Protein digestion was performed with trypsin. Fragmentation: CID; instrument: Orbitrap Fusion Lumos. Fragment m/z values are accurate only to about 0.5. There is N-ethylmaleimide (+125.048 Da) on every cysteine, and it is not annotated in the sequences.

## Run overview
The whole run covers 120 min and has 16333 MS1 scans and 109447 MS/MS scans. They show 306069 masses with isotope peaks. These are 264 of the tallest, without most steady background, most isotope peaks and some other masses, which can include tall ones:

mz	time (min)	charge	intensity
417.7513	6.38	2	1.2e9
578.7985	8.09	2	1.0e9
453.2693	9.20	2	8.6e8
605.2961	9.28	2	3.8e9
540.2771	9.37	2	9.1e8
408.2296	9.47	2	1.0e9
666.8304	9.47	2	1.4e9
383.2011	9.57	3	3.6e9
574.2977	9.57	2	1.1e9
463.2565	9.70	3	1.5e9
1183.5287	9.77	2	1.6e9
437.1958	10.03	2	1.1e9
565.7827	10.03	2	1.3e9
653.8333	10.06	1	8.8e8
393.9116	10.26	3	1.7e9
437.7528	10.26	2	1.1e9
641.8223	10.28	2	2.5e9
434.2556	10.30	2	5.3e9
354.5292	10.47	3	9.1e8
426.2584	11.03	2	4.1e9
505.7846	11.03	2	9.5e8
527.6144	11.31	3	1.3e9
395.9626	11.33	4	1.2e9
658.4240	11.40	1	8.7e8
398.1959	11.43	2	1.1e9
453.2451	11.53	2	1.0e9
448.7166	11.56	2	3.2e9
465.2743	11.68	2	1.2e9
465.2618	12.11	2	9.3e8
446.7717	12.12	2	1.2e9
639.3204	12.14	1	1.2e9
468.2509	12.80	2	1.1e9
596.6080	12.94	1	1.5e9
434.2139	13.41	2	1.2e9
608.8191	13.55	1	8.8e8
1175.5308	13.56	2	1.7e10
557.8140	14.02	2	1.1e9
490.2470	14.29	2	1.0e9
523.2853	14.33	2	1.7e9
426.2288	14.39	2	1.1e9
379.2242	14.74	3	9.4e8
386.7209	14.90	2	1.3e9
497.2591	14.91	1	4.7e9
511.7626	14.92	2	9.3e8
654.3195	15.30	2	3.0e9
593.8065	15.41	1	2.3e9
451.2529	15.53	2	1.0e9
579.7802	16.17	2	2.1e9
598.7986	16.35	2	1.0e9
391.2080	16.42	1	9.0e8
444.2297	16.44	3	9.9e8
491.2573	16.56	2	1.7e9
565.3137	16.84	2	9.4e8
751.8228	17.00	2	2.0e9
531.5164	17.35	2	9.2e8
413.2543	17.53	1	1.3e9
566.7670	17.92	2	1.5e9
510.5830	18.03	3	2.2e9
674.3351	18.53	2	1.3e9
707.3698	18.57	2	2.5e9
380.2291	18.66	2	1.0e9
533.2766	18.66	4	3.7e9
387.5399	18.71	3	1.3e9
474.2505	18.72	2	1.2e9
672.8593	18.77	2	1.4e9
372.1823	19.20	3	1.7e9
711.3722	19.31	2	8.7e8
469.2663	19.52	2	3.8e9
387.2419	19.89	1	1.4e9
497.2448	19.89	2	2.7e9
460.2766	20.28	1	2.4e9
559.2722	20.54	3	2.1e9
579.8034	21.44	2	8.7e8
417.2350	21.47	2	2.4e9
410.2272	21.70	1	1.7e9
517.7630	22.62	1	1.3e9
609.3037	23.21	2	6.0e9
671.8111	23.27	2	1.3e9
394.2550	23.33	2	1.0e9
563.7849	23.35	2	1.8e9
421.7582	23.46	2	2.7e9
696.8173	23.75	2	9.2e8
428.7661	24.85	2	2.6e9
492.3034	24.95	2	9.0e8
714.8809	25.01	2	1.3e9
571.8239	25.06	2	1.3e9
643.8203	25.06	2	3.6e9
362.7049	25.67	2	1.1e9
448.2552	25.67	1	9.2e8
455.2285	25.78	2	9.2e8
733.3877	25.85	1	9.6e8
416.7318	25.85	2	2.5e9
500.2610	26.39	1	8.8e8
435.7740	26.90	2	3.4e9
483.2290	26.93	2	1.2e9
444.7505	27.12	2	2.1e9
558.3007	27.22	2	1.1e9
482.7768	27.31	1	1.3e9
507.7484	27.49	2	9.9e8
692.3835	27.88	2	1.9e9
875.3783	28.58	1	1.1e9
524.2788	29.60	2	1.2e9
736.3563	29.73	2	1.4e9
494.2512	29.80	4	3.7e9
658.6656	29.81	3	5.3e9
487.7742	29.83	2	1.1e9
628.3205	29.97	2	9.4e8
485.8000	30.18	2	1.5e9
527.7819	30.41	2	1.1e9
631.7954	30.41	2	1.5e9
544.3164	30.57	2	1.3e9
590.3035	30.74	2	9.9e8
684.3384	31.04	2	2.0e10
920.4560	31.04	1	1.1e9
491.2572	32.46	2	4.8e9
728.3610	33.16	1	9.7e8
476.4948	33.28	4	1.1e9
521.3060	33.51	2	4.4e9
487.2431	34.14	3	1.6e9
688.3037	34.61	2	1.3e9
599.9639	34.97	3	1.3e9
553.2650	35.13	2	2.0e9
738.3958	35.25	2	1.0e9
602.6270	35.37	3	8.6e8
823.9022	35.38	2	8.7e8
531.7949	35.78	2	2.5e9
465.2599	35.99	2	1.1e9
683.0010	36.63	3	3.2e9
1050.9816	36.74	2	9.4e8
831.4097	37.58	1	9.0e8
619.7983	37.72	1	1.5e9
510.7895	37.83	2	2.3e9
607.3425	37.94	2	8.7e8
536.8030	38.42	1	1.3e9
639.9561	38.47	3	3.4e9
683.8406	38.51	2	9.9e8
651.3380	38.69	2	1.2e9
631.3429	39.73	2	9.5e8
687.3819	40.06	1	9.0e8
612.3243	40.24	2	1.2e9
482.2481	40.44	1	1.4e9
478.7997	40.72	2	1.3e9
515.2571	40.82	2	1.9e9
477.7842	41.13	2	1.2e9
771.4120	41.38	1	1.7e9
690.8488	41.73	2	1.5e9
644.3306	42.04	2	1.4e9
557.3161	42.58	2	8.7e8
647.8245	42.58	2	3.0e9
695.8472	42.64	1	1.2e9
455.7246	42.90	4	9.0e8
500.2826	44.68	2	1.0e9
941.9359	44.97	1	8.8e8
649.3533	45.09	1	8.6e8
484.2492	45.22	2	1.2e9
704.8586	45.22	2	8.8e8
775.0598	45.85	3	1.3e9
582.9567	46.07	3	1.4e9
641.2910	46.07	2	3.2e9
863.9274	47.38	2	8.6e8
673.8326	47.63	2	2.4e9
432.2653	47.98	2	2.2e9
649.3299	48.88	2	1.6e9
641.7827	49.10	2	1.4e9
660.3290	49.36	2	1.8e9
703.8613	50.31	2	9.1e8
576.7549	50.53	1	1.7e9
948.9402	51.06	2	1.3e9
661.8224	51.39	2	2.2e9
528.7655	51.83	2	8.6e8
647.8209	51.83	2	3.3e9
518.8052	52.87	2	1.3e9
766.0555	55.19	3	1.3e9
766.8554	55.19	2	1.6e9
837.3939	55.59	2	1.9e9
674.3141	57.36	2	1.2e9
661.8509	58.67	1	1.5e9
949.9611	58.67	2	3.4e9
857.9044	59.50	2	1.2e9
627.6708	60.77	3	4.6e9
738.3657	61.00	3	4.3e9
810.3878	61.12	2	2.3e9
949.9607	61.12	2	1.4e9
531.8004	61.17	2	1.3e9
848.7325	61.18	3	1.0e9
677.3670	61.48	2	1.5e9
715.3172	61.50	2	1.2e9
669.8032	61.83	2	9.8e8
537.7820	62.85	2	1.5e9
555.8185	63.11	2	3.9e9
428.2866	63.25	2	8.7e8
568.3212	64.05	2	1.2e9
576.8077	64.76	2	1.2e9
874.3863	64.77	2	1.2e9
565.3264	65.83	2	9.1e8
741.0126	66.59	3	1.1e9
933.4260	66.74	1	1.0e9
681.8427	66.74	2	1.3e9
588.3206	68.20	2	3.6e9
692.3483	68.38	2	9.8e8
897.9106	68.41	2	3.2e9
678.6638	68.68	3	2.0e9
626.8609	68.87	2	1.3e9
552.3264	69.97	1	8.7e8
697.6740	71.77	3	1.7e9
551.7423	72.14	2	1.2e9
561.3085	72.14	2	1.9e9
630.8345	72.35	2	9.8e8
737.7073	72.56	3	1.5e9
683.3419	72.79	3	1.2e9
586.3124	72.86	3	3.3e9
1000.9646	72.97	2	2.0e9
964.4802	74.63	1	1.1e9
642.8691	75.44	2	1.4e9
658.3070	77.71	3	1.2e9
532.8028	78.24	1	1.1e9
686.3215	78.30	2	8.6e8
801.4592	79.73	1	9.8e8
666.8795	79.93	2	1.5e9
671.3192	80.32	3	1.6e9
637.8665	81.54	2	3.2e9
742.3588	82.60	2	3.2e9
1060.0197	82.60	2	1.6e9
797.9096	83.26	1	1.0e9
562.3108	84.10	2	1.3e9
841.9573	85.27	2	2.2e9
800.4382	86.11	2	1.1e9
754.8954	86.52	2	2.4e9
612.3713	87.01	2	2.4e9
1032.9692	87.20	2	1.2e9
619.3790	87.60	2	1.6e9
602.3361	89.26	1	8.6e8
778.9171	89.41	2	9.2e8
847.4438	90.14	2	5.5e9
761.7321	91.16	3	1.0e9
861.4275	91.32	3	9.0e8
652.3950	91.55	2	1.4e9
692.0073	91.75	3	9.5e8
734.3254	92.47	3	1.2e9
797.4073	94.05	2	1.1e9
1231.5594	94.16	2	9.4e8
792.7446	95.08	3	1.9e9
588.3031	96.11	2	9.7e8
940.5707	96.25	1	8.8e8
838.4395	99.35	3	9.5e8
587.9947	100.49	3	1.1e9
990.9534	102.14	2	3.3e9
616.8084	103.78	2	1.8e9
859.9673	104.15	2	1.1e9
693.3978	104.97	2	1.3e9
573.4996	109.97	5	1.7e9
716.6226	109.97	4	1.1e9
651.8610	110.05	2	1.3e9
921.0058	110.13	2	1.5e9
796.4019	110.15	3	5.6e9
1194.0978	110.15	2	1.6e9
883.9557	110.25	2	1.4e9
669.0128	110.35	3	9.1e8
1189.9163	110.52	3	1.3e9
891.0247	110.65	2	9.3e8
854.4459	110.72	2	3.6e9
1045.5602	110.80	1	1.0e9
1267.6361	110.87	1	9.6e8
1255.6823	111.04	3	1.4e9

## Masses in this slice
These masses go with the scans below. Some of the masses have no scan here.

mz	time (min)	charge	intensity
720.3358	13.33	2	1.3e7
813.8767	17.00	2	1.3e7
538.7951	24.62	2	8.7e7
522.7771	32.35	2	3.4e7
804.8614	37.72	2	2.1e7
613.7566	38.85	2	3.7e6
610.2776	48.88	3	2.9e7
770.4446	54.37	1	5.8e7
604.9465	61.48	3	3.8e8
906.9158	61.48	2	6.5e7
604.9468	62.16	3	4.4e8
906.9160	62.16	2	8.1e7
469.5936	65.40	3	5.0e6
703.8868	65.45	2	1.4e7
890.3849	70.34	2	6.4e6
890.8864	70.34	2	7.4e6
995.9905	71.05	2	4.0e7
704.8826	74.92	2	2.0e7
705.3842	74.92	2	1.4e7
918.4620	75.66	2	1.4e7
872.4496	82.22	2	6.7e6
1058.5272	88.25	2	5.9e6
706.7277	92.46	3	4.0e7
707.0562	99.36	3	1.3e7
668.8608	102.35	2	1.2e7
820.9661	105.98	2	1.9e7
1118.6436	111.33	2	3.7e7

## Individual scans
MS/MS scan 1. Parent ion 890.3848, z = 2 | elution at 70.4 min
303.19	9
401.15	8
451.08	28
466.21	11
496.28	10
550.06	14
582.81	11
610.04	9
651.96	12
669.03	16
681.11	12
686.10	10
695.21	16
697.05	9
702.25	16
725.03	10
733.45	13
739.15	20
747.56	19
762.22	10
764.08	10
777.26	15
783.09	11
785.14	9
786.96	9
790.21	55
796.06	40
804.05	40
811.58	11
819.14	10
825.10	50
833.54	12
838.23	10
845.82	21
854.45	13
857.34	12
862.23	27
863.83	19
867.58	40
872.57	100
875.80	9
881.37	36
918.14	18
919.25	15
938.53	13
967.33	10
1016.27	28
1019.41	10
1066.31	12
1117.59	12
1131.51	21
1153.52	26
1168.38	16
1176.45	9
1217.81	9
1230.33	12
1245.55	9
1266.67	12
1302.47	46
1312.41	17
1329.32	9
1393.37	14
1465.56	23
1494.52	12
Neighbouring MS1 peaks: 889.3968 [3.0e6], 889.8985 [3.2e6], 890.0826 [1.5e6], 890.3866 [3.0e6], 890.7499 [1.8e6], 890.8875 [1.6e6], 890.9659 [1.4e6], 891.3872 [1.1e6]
Candidates, best first: {"SLNYGNDGYDMVFER": 0.99}
Explained peaks: 451.08: y3 | 550.06: y4 | 651.96: y11 2+ | 681.11: y5 | 733.45: y12 2+ | 764.08: b7 | 790.21: y13 2+ | 796.06: y6 | 881.37: prec-H2O 2+ | 967.33: b9-NH3 | 1016.27: y8 | 1131.51: y9 | 1230.33: b11 | 1245.55: y10 | 1302.47: y11 | 1312.41: b12-NH3 | 1329.32: b12 | 1465.56: y12

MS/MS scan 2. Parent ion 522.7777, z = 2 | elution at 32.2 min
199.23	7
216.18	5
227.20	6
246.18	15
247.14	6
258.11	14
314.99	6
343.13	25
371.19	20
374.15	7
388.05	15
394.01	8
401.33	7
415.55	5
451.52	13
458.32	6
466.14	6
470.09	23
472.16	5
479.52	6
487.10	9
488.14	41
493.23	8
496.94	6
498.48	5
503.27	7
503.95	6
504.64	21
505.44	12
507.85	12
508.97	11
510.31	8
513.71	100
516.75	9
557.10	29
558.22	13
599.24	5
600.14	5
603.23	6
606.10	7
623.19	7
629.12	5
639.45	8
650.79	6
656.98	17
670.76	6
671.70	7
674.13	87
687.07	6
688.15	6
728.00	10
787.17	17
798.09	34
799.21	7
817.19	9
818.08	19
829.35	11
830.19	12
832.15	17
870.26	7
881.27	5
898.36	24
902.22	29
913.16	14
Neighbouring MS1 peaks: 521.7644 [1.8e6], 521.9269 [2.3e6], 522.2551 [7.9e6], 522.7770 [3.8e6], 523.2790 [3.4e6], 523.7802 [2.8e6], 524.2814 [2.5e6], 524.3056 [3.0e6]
Candidates, best first: {"AADLWNGAVK": 0.99}
Explained peaks: 246.18: y2 | 258.11: b3 | 343.13: a4 | 371.19: b4 | 374.15: y4 | 451.52: y8 2+ | 487.10: y9 2+ | 488.14: y5 | 513.71: prec-H2O 2+ | 557.10: b5 | 558.22: b5 M+1 | 674.13: y6 | 787.17: y7 | 881.27: b9-NH3 | 898.36: b9 | 902.22: y8

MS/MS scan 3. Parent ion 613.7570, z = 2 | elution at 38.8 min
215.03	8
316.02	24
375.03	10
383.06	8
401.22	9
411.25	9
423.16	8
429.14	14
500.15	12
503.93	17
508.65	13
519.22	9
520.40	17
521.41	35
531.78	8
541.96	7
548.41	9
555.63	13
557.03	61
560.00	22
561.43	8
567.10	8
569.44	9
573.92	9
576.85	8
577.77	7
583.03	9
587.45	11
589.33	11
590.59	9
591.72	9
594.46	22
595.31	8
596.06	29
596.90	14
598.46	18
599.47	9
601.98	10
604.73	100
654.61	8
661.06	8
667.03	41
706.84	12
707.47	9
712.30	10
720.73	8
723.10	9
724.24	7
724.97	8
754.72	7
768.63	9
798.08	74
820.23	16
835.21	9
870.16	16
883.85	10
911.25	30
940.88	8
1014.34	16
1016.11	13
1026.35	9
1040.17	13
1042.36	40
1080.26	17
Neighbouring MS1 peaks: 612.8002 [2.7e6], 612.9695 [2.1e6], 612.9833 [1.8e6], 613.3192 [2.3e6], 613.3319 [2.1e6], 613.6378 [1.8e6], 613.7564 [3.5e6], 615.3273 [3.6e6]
Candidates, best first: {"ADEIMYECK": 0.99}
Explained peaks: 316.02: b3 | 375.03: y2 | 429.14: b4 | 503.93: y3 | 541.96: b5-H2O | 560.00: b5 | 604.73: prec-H2O 2+ | 667.03: y4 | 723.10: b6 | 798.08: y5 | 911.25: y6 | 1040.17: y7 | 1080.26: b8

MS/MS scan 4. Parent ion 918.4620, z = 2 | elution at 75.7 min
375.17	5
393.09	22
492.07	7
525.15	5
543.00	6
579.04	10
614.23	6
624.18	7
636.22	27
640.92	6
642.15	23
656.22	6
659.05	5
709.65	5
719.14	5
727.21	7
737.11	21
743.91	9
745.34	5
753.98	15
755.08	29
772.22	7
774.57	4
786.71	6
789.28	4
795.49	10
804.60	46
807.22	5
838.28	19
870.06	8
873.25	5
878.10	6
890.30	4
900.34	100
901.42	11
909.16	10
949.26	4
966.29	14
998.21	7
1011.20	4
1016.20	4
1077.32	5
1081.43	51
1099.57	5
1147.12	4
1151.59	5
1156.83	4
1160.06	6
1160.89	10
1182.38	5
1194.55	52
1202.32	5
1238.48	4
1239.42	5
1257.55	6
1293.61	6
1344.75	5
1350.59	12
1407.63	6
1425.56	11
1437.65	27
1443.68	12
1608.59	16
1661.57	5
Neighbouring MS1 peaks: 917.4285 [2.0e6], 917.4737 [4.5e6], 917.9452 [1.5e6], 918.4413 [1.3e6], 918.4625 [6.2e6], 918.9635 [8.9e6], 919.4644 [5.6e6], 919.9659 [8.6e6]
Candidates, best first: {"IDAVSGVIDQTTGSVSMR": 0.99}
Explained peaks: 375.17: y3-H2O | 393.09: y3 | 492.07: y4 | 525.15: b6-H2O | 543.00: b6 | 579.04: y5 | 614.23: a7 | 624.18: b7-H2O | 636.22: y6 | 642.15: b7 | 727.21: a8 | 737.11: y7 | 755.08: b8 | 795.49: y16-H2O 2+ | 804.60: y16 2+ | 838.28: y8 | 909.16: prec-H2O 2+ | 949.26: y9-NH3 | 966.29: y9 | 998.21: b10 | 1081.43: y10 | 1099.57: b11 | 1182.38: b12-H2O | 1194.55: y11 | 1239.42: b13-H2O | 1257.55: b13 | 1293.61: y12 | 1350.59: y13 | 1425.56: b15-H2O | 1437.65: y14 | 1443.68: b15 | 1661.57: b17

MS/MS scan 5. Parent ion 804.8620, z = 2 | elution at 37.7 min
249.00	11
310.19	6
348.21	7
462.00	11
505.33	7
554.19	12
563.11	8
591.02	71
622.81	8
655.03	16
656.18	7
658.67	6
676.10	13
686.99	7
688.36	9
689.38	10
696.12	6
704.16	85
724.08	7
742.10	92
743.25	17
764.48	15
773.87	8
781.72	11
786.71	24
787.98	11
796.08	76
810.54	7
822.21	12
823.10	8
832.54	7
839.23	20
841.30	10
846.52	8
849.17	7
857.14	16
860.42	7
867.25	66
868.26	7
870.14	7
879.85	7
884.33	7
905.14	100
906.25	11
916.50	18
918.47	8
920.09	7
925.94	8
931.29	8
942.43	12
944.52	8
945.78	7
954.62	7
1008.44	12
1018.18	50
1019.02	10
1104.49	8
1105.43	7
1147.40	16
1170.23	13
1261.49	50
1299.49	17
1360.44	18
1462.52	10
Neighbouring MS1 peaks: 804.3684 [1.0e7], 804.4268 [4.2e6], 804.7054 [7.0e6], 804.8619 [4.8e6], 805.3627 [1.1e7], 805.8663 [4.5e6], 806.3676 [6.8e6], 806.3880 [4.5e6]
Candidates, best first: {"(-17.03)-QHVNELYSTDEYK": 0.99}
Explained peaks: 249.00: b2 | 310.19: y2 | 348.21: b3 | 462.00: b4 | 554.19: y4 | 563.11: a5 | 591.02: b5 | 655.03: y5 | 656.18: y5 M+1 | 686.99: b6-NH3 | 704.16: b6 | 724.08: y6-H2O | 742.10: y6 | 743.25: y6 M+1 | 796.08: prec-H2O 2+ | 839.23: a7 | 849.17: b7-H2O | 867.25: b7 | 868.26: b7 M+1 | 905.14: y7 | 906.25: y7 M+1 | 1018.18: y8 | 1019.02: y8 M+1 | 1147.40: y9 | 1170.23: b10 | 1261.49: y10 | 1299.49: b11 | 1360.44: y11 | 1462.52: b12

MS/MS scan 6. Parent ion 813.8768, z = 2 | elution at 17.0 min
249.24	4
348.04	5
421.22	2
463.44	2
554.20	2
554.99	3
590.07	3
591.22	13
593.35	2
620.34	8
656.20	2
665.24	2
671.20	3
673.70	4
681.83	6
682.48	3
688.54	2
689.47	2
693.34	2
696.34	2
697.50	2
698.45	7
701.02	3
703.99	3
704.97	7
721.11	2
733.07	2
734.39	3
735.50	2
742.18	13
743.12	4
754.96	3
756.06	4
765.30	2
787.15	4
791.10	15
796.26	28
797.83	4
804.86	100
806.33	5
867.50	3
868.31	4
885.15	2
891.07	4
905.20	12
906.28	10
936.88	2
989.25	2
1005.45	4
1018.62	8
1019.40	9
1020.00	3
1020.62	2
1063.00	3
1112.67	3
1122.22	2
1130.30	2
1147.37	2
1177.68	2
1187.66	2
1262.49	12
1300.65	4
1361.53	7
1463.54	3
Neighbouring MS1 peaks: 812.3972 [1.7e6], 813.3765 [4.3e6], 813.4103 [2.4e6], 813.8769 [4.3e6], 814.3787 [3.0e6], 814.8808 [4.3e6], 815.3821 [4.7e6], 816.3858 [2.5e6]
Candidates, best first: {"QHVNELYSTDEYK at M+1": 0.80, "QHVN(+0.98)ELYSTDEYK": 0.20}
The extra dalton could be deamidation or an isotope peak.
Explained peaks (first sequence): 348.04: b3-NH3 | 554.20: y4 | 590.07: b5-H2O | 591.22: b5-NH3 | 693.34: a6 | 742.18: y6 | 743.12: y6 M+1 | 905.20: y7 | 1018.62: y8 | 1130.30: y9-NH3 | 1147.37: y9

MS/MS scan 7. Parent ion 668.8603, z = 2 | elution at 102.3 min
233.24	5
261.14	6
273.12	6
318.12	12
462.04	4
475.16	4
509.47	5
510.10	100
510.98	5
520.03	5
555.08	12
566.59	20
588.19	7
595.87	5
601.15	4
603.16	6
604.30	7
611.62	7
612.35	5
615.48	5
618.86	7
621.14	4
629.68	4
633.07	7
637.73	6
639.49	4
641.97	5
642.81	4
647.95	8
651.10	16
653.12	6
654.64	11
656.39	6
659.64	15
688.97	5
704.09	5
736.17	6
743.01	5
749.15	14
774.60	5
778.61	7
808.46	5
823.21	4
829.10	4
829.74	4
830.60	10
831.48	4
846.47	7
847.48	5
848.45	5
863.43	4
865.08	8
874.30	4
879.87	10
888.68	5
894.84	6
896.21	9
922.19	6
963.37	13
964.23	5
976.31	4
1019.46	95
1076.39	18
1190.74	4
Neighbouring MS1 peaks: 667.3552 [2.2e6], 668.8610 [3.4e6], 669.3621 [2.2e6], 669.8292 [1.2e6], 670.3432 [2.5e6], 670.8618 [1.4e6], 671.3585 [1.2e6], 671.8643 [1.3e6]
Candidates, best first: {"FGLPGEDLFITK": 0.98}
Explained peaks: 318.12: b3 | 510.10: y9 2+ | 566.59: y10 2+ | 601.15: b6 | 603.16: y5-H2O | 604.30: y5-NH3 | 621.14: y5 | 659.64: prec-H2O 2+ | 736.17: y6 | 976.31: b9 | 1019.46: y9

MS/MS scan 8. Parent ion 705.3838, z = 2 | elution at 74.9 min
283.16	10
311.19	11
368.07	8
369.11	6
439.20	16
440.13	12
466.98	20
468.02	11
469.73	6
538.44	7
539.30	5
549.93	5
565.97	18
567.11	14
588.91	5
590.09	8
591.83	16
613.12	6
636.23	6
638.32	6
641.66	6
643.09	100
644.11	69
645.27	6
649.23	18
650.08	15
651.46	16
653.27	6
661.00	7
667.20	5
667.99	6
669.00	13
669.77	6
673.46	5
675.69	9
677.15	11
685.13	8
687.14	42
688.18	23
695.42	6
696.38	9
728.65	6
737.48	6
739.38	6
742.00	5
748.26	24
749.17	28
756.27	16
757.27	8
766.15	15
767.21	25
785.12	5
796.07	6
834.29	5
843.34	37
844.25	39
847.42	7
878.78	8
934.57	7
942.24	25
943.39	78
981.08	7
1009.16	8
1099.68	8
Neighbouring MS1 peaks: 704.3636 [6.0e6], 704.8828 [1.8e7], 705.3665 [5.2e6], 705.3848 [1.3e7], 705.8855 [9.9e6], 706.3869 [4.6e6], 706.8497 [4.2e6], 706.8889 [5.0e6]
Candidates, best first: {"YFGVVSIPGNVTR at M+1": 0.99}
Explained peaks: 368.07: b3 | 466.98: b4 | 565.97: b5 | 643.09: y6 | 653.27: b6 | 748.26: b7-H2O | 756.27: y7 | 757.27: y7 M+1 | 766.15: b7 | 843.34: y8 | 942.24: y9

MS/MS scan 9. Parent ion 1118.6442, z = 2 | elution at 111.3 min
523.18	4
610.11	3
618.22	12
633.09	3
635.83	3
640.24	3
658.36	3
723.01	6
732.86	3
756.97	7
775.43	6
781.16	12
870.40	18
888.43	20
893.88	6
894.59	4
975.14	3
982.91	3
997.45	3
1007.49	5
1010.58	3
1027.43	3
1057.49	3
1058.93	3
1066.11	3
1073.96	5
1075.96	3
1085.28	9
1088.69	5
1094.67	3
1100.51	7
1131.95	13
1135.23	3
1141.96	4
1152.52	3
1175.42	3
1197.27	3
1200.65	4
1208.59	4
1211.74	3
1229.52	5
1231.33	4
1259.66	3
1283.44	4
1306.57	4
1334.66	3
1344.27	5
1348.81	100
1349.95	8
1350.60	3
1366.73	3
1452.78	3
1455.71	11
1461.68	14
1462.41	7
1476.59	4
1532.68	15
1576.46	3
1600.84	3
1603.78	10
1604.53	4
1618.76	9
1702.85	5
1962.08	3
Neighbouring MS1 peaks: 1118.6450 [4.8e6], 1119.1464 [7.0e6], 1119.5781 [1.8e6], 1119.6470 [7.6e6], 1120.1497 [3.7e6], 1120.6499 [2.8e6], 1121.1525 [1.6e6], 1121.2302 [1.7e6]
Candidates, best first: {"FSSVIVAALPMLIIYPFVQK": 0.99}
Explained peaks: 618.22: y5 | 633.09: b6 | 775.43: b8 | 781.16: y6 | 870.40: b9-H2O | 888.43: b9 | 1007.49: y8 | 1229.52: b12 | 1348.81: y11 | 1349.95: y11 M+1 | 1455.71: b14 | 1461.68: y12 | 1532.68: y13 | 1600.84: b15-H2O | 1603.78: y14 | 1618.76: b15 | 1702.85: y15 | 1962.08: b18

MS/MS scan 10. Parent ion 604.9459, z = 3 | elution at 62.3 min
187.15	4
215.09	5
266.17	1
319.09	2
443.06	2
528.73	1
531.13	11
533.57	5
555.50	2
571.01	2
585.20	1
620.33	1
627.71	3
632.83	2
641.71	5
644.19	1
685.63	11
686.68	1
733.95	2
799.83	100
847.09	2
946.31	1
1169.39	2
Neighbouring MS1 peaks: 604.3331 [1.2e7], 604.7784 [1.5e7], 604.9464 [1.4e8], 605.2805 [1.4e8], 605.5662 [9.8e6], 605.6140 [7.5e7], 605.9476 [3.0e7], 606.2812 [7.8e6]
Candidates, best first: {"TLCMESEHILPDGSR": 0.99}
Explained peaks: 187.15: a2 | 215.09: b2 | 319.09: y3 | 443.06: b3 | 531.13: y5 | 533.57: y13 3+ | 555.50: y10 2+ | 641.71: b10 2+ | 644.19: y6 | 685.63: y12 2+ | 799.83: y13 2+ | 1169.39: b9

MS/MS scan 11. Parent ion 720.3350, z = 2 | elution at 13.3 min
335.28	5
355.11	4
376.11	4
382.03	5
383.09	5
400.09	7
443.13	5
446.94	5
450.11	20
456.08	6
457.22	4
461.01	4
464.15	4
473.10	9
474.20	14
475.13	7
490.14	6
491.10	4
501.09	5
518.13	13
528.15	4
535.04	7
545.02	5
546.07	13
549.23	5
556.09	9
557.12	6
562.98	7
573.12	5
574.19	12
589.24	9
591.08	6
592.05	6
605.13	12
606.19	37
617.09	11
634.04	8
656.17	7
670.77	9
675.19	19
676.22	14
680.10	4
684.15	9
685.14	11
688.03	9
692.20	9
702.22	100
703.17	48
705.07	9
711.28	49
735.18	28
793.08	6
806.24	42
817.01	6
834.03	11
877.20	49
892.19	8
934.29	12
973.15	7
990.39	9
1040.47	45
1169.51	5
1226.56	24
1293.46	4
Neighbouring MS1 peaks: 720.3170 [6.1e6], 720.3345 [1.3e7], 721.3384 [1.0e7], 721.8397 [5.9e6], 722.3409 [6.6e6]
Candidates, best first: {"VNGEYAAEGVDSTK": 0.99}
Explained peaks: 382.03: b4-H2O | 383.09: b4-NH3 | 400.09: b4 | 450.11: y4 | 535.04: a5 | 545.02: b5-H2O | 546.07: b5-NH3 | 549.23: y5 | 562.98: b5 | 589.24: y6-NH3 | 606.19: y6 | 617.09: b6-NH3 | 634.04: b6 | 670.77: y13 2+ | 688.03: b7-NH3 | 705.07: b7 | 711.28: prec-H2O 2+ | 735.18: y7 | 806.24: y8 | 834.03: b8 | 877.20: y9 | 990.39: b10 | 1040.47: y10 | 1169.51: y11 | 1226.56: y12 | 1293.46: b13

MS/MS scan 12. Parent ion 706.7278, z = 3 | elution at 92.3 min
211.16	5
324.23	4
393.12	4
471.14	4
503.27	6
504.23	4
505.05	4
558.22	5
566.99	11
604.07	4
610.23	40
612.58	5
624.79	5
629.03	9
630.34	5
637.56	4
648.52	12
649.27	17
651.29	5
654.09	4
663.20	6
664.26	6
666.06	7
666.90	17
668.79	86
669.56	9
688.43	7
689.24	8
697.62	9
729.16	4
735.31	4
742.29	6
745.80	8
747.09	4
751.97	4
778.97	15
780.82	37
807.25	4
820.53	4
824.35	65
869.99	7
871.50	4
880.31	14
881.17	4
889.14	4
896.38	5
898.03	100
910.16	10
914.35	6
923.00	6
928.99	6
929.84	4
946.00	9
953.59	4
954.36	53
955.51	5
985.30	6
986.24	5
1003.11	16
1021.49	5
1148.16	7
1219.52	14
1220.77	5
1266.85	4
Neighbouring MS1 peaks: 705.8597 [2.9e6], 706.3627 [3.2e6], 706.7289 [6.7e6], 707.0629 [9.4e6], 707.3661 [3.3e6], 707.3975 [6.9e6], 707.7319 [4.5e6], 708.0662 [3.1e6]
Candidates, best first: {"LPIFSGNGLPHDQLAAQIVK": 0.99}
Explained peaks: 211.16: b2 | 324.23: b3 | 610.23: y11 2+ | 624.79: b12 2+ | 666.90: y12 2+ | 745.80: b14 2+ | 780.82: b15 2+ or y15 2+ | 824.35: y16 2+ | 880.31: b17 2+ | 898.03: y17 2+ | 946.00: y18-NH3 2+ or y18-H2O 2+ | 954.36: y18 2+ | 1003.11: y19 2+ | 1219.52: y11

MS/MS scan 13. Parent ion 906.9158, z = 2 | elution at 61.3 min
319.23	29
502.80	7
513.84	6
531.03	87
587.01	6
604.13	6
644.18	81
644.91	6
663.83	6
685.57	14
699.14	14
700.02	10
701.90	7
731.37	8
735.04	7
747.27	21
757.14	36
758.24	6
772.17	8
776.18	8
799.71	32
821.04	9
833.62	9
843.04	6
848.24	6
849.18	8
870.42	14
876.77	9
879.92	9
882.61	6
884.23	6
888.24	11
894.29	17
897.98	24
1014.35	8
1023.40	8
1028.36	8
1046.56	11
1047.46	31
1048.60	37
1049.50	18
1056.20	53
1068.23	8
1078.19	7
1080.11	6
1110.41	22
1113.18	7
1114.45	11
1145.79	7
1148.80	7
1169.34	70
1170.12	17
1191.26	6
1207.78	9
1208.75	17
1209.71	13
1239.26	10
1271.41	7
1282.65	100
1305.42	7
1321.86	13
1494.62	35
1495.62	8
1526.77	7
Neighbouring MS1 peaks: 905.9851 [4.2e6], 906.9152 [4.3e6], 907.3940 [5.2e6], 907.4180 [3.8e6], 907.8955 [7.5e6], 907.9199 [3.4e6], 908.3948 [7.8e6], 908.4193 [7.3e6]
Same neutral mass as scan 10, at another charge. The peaks in common include that scan's b9, y3, y5, y6, y12 2+ and y13 2+.
Candidates, best first: {"TLCMESEHILPDGSR": 0.99}
Explained peaks: 319.23: y3 | 531.03: y5 | 644.18: y6 | 685.57: y12 2+ | 757.14: y7 | 758.24: y7 M+1 | 772.17: b6-H2O | 776.18: b13 2+ | 799.71: y13 2+ | 894.29: y8 | 897.98: prec-H2O 2+ | 1023.40: y9 | 1028.36: a8 | 1056.20: b8 | 1110.41: y10 | 1169.34: b9 | 1239.26: y11 | 1282.65: b10 | 1494.62: b12 | 1495.62: b12 M+1

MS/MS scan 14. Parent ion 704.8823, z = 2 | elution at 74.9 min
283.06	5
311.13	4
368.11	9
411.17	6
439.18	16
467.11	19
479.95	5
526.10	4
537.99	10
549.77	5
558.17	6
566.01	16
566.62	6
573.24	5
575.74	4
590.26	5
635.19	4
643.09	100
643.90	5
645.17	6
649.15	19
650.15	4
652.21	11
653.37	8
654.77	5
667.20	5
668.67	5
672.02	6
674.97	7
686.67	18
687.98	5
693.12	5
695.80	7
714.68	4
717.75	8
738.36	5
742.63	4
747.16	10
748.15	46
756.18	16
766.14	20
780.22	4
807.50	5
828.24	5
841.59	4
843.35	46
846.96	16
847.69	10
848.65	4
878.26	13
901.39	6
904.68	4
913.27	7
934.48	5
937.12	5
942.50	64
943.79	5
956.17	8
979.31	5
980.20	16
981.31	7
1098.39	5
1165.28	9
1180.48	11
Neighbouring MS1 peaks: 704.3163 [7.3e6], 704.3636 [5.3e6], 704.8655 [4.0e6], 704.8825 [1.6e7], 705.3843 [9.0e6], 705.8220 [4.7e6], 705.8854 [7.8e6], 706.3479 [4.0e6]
Candidates, best first: {"YFGVVSIPGNVTR": 0.99}
Explained peaks: 283.06: a2 | 311.13: b2 | 368.11: b3 | 439.18: a4 | 467.11: b4 | 549.77: y11 2+ | 566.01: b5 | 635.19: b6-H2O | 643.09: y6 | 643.90: y6 M+1 | 695.80: prec-H2O 2+ | 748.15: b7-H2O | 756.18: y7 | 766.14: b7 | 843.35: y8 | 942.50: y9 | 1098.39: y11

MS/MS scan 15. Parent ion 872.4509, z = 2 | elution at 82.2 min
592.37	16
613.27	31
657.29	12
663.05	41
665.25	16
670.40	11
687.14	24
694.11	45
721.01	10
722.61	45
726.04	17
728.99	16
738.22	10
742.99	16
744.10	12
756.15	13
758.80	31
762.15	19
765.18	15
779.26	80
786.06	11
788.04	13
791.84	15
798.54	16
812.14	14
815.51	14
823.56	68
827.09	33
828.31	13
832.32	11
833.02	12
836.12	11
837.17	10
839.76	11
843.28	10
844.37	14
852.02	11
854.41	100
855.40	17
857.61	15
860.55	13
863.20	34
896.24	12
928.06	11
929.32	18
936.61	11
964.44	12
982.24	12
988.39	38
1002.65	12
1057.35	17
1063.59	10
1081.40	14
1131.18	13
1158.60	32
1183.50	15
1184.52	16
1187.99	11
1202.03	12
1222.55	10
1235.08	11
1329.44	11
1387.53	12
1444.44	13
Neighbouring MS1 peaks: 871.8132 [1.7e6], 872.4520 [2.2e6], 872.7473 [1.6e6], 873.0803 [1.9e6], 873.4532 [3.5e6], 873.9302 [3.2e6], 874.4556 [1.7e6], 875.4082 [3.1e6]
Candidates, best first: {"SVLGPGNMLLVNTDEGK": 0.90}
Explained peaks: 663.05: y6 | 694.11: y13 2+ | 722.61: y14 2+ | 738.22: b8-H2O | 756.15: b8 | 762.15: y7 | 779.26: y15 2+ | 863.20: prec-H2O 2+ | 964.44: b10-H2O | 982.24: b10 | 988.39: y9 | 1081.40: b11 | 1387.53: y13 | 1444.44: y14

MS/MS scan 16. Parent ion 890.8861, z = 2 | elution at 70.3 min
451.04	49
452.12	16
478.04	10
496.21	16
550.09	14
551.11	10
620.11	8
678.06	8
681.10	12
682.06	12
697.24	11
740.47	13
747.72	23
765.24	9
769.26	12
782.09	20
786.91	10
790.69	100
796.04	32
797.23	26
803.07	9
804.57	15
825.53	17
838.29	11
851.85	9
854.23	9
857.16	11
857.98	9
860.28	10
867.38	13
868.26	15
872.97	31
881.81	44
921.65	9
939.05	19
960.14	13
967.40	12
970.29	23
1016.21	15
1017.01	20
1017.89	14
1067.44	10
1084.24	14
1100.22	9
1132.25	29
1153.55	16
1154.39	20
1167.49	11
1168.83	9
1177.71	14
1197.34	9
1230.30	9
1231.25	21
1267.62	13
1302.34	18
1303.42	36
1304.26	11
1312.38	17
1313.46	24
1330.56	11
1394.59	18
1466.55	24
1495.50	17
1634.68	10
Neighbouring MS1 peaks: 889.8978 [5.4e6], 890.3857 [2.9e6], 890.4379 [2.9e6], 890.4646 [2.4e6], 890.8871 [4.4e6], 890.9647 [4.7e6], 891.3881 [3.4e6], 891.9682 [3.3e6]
Compared with scan 1, the neutral mass is about 1.00 Da heavier. The peaks in common include scan 1's y3, y4, y5, y6, y8 and y13 2+.
Candidates, best first: {"SLNYGN(+0.98)DGYDMVFER": 0.85, "SLNYGNDGYDMVFER at M+1": 0.05}
The extra dalton could be deamidation or an isotope peak.
Explained peaks (first sequence): 451.04: y3 | 452.12: y3 M+1 | 478.04: b4 | 550.09: y4 | 681.10: y5 | 765.24: b7 | 790.69: y13 2+ | 796.04: y6 | 881.81: prec-H2O 2+ | 1016.21: y8 | 1100.22: b10 | 1231.25: b11 | 1303.42: y11 | 1304.26: y11 M+1 | 1312.38: b12-H2O | 1330.56: b12 | 1466.55: y12

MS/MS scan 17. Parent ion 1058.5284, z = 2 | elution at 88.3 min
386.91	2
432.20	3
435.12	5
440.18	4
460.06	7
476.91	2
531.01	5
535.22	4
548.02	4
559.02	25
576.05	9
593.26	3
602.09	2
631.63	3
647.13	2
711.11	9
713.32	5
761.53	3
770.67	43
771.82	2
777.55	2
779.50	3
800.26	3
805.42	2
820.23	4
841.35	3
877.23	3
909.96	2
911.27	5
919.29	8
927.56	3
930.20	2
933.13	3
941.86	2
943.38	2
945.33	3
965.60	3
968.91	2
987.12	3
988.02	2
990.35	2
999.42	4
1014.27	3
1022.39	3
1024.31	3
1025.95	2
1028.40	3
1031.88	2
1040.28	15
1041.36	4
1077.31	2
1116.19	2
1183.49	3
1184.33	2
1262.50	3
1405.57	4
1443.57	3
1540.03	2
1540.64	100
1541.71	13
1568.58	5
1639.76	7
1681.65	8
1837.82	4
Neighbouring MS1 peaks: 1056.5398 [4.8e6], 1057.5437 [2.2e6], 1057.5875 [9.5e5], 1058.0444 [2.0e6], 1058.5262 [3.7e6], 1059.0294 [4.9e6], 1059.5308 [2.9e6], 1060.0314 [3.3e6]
Candidates, best first: {"ANAGYVPPYGSGASLYIRPY": 0.99}
Explained peaks: 435.12: y3 | 460.06: b5-NH3 | 559.02: b6-NH3 | 576.05: b6 | 711.11: y5 | 770.67: y14 2+ | 911.27: y7 | 919.29: b18 2+ | 990.35: b10 | 1022.39: y9-NH3 | 1077.31: b11 | 1183.49: y11 | 1184.33: y11 M+1 | 1405.57: b15 | 1443.57: y13 | 1540.64: y14 | 1541.71: y14 M+1 | 1568.58: b16 | 1639.76: y15 | 1681.65: b17 | 1837.82: b18

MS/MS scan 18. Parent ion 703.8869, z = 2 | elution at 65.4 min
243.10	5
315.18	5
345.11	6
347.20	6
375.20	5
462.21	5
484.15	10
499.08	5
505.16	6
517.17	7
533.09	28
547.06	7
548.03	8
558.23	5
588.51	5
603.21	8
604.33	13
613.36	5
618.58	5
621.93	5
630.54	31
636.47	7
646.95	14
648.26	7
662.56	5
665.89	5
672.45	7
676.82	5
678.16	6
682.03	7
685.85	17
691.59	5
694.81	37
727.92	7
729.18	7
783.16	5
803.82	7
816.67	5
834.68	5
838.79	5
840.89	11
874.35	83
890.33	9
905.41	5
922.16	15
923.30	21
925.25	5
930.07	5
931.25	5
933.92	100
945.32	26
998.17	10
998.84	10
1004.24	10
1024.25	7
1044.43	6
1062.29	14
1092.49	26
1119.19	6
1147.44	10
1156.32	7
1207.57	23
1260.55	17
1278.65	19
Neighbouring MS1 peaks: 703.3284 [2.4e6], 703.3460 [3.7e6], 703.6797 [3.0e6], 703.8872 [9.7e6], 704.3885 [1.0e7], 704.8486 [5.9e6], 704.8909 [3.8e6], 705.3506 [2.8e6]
Candidates, best first: {"KADFAPFIEQIK": 0.99}
Explained peaks: 243.10: y2-NH3 | 315.18: b3 | 462.21: b4 | 505.16: a5 | 517.17: y4 | 533.09: b5 | 604.33: y10 2+ | 694.81: prec-H2O 2+ | 874.35: y7 | 890.33: b8 | 945.32: y8 | 1092.49: y9 | 1147.44: b10 | 1207.57: y10 | 1260.55: b11 | 1278.65: y11

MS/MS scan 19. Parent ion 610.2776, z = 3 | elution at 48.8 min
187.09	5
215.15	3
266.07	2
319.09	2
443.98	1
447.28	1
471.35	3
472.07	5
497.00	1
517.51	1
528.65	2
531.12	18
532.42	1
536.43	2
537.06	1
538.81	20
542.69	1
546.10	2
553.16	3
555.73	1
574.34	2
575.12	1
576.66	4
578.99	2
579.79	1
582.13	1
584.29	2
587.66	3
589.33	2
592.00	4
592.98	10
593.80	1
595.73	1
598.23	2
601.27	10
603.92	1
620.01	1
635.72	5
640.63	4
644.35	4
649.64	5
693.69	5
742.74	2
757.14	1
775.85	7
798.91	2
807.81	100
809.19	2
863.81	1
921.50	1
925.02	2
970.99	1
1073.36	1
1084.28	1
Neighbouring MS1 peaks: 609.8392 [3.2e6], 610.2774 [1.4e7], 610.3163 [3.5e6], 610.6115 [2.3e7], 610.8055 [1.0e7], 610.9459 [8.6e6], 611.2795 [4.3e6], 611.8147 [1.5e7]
Relative to scan 13, this peptide measures about 15.99 Da heavier. Shared peaks include scan 13's y3, y5 and y6. Shifted by that mass, divided by the ion's charge: that scan's y12 2+ to 693.69, y13 2+ to 807.81.
Candidates, best first: {"TLCM(+15.99)ESEHILPDGSR": 0.99}
Explained peaks: 187.09: a2 | 215.15: b2 | 319.09: y3 | 531.12: y5 | 538.81: y13 3+ | 576.66: y14 3+ | 592.98: b9 2+ | 644.35: y6 | 649.64: b10 2+ | 693.69: y12 2+ | 807.81: y13 2+

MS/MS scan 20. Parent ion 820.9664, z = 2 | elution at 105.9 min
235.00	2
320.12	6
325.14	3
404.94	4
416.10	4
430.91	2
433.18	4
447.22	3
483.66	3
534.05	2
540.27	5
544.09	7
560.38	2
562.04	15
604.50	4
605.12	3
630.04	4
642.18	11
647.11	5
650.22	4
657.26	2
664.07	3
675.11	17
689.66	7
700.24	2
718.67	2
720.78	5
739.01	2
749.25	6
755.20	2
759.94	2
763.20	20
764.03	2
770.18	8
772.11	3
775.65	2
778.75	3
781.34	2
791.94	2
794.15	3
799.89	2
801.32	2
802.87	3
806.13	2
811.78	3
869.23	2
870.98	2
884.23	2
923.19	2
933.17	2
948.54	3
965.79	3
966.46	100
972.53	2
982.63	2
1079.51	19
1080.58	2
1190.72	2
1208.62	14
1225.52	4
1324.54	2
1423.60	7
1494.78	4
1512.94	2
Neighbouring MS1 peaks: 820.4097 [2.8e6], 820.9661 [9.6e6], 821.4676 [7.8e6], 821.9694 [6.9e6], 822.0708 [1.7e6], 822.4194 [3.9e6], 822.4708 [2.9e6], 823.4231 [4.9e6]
Candidates, best first: {"DFGIEIPVKPEVVAK": 0.99}
Explained peaks: 235.00: a2 | 320.12: b3 | 404.94: a4 | 416.10: y4 | 433.18: b4 | 483.66: y9 2+ | 534.05: a5 | 544.09: b5-H2O | 562.04: b5 | 642.18: y6 | 647.11: a6 | 657.26: b6-H2O | 675.11: b6 | 763.20: y14 2+ | 770.18: y7 | 772.11: b7 | 811.78: prec-H2O 2+ | 948.54: y9-H2O | 966.46: y9 | 1079.51: y10 | 1080.58: y10 M+1 | 1208.62: y11 | 1225.52: b11 | 1324.54: b12 | 1423.60: b13 | 1494.78: b14

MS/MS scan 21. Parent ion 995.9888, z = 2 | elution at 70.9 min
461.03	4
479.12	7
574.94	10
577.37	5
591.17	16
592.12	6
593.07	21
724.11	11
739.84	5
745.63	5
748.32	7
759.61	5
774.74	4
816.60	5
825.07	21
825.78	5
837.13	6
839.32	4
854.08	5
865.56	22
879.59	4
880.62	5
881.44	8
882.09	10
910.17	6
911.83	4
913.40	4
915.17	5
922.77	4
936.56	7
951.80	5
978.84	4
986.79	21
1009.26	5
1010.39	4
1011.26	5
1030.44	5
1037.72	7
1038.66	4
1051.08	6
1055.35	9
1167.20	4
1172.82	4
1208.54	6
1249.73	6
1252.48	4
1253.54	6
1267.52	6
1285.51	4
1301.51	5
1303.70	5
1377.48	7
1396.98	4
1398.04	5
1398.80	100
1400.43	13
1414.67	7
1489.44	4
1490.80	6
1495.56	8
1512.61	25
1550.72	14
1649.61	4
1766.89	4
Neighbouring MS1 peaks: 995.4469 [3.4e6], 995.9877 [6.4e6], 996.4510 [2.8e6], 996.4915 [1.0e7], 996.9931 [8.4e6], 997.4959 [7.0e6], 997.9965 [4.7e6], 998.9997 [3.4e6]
Candidates, best first: {"EVLHNPSYDVLFAEETK": 0.99}
Explained peaks: 461.03: b4-H2O | 479.12: b4 | 574.94: b5-H2O | 577.37: y5 | 593.07: b5 | 724.11: y6 | 825.07: y14 2+ | 837.13: y7 | 882.09: y15 2+ | 936.56: y8 | 986.79: prec-H2O 2+ | 1055.35: b9 | 1267.52: b11 | 1301.51: y11 | 1398.80: y12 | 1414.67: b12 | 1495.56: y13-NH3 | 1512.61: y13 | 1649.61: y14

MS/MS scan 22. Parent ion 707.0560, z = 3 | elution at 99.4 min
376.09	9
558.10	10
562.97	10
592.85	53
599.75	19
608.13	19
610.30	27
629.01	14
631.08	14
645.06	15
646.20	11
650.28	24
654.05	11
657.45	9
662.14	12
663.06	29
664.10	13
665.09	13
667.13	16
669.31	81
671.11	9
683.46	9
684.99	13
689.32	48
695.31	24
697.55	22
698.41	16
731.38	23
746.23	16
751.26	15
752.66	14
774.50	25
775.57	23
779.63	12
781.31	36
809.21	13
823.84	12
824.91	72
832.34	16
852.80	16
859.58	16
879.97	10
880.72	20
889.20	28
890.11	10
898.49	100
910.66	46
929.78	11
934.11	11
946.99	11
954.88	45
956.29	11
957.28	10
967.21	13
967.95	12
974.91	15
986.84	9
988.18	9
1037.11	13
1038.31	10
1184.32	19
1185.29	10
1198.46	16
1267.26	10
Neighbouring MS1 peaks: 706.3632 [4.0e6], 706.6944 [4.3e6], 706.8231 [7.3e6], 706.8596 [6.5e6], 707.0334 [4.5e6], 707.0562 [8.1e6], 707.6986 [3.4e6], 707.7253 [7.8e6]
Compared with scan 12, the neutral mass is about 0.98 Da heavier. The peaks in common include that scan's b14 2+, y11 2+, y12 2+ and y17 2+.
Candidates, best first: {"LPIFSGN(+0.98)GLPHDQLAAQIVK": 0.95}
Explained peaks: 610.30: y11 2+ | 667.13: y12 2+ | 669.31: y19 3+ | 689.32: b13 2+ | 695.31: y13 2+ | 746.23: b14 2+ | 781.31: b15 2+ or y15 2+ | 824.91: y16 2+ | 898.49: y17 2+ | 954.88: y18 2+

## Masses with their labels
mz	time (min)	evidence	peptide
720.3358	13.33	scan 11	VNGEYAAEGVDSTK
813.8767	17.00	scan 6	QHVNELYSTDEYK at M+1 (uncertain)
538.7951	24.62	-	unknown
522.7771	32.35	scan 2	AADLWNGAVK
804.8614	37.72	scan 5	(-17.03)-QHVNELYSTDEYK
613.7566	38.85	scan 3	ADEIMYECK
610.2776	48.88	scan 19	TLCM(+15.99)ESEHILPDGSR
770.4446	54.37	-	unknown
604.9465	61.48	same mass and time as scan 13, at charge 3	TLCMESEHILPDGSR
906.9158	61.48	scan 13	TLCMESEHILPDGSR
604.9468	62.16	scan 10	TLCMESEHILPDGSR
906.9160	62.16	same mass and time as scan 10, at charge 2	TLCMESEHILPDGSR
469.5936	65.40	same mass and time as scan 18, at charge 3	KADFAPFIEQIK
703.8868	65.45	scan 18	KADFAPFIEQIK
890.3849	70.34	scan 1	SLNYGNDGYDMVFER
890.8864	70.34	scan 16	SLNYGN(+0.98)DGYDMVFER
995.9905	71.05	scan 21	EVLHNPSYDVLFAEETK
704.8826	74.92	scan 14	YFGVVSIPGNVTR
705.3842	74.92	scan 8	YFGVVSIPGNVTR at M+1
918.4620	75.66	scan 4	IDAVSGVIDQTTGSVSMR
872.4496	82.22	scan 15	SVLGPGNMLLVNTDEGK
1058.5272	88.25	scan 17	ANAGYVPPYGSGASLYIRPY
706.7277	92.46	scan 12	LPIFSGNGLPHDQLAAQIVK
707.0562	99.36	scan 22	LPIFSGN(+0.98)GLPHDQLAAQIVK
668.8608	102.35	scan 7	FGLPGEDLFITK
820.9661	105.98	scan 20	DFGIEIPVKPEVVAK
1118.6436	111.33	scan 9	FSSVIVAALPMLIIYPFVQK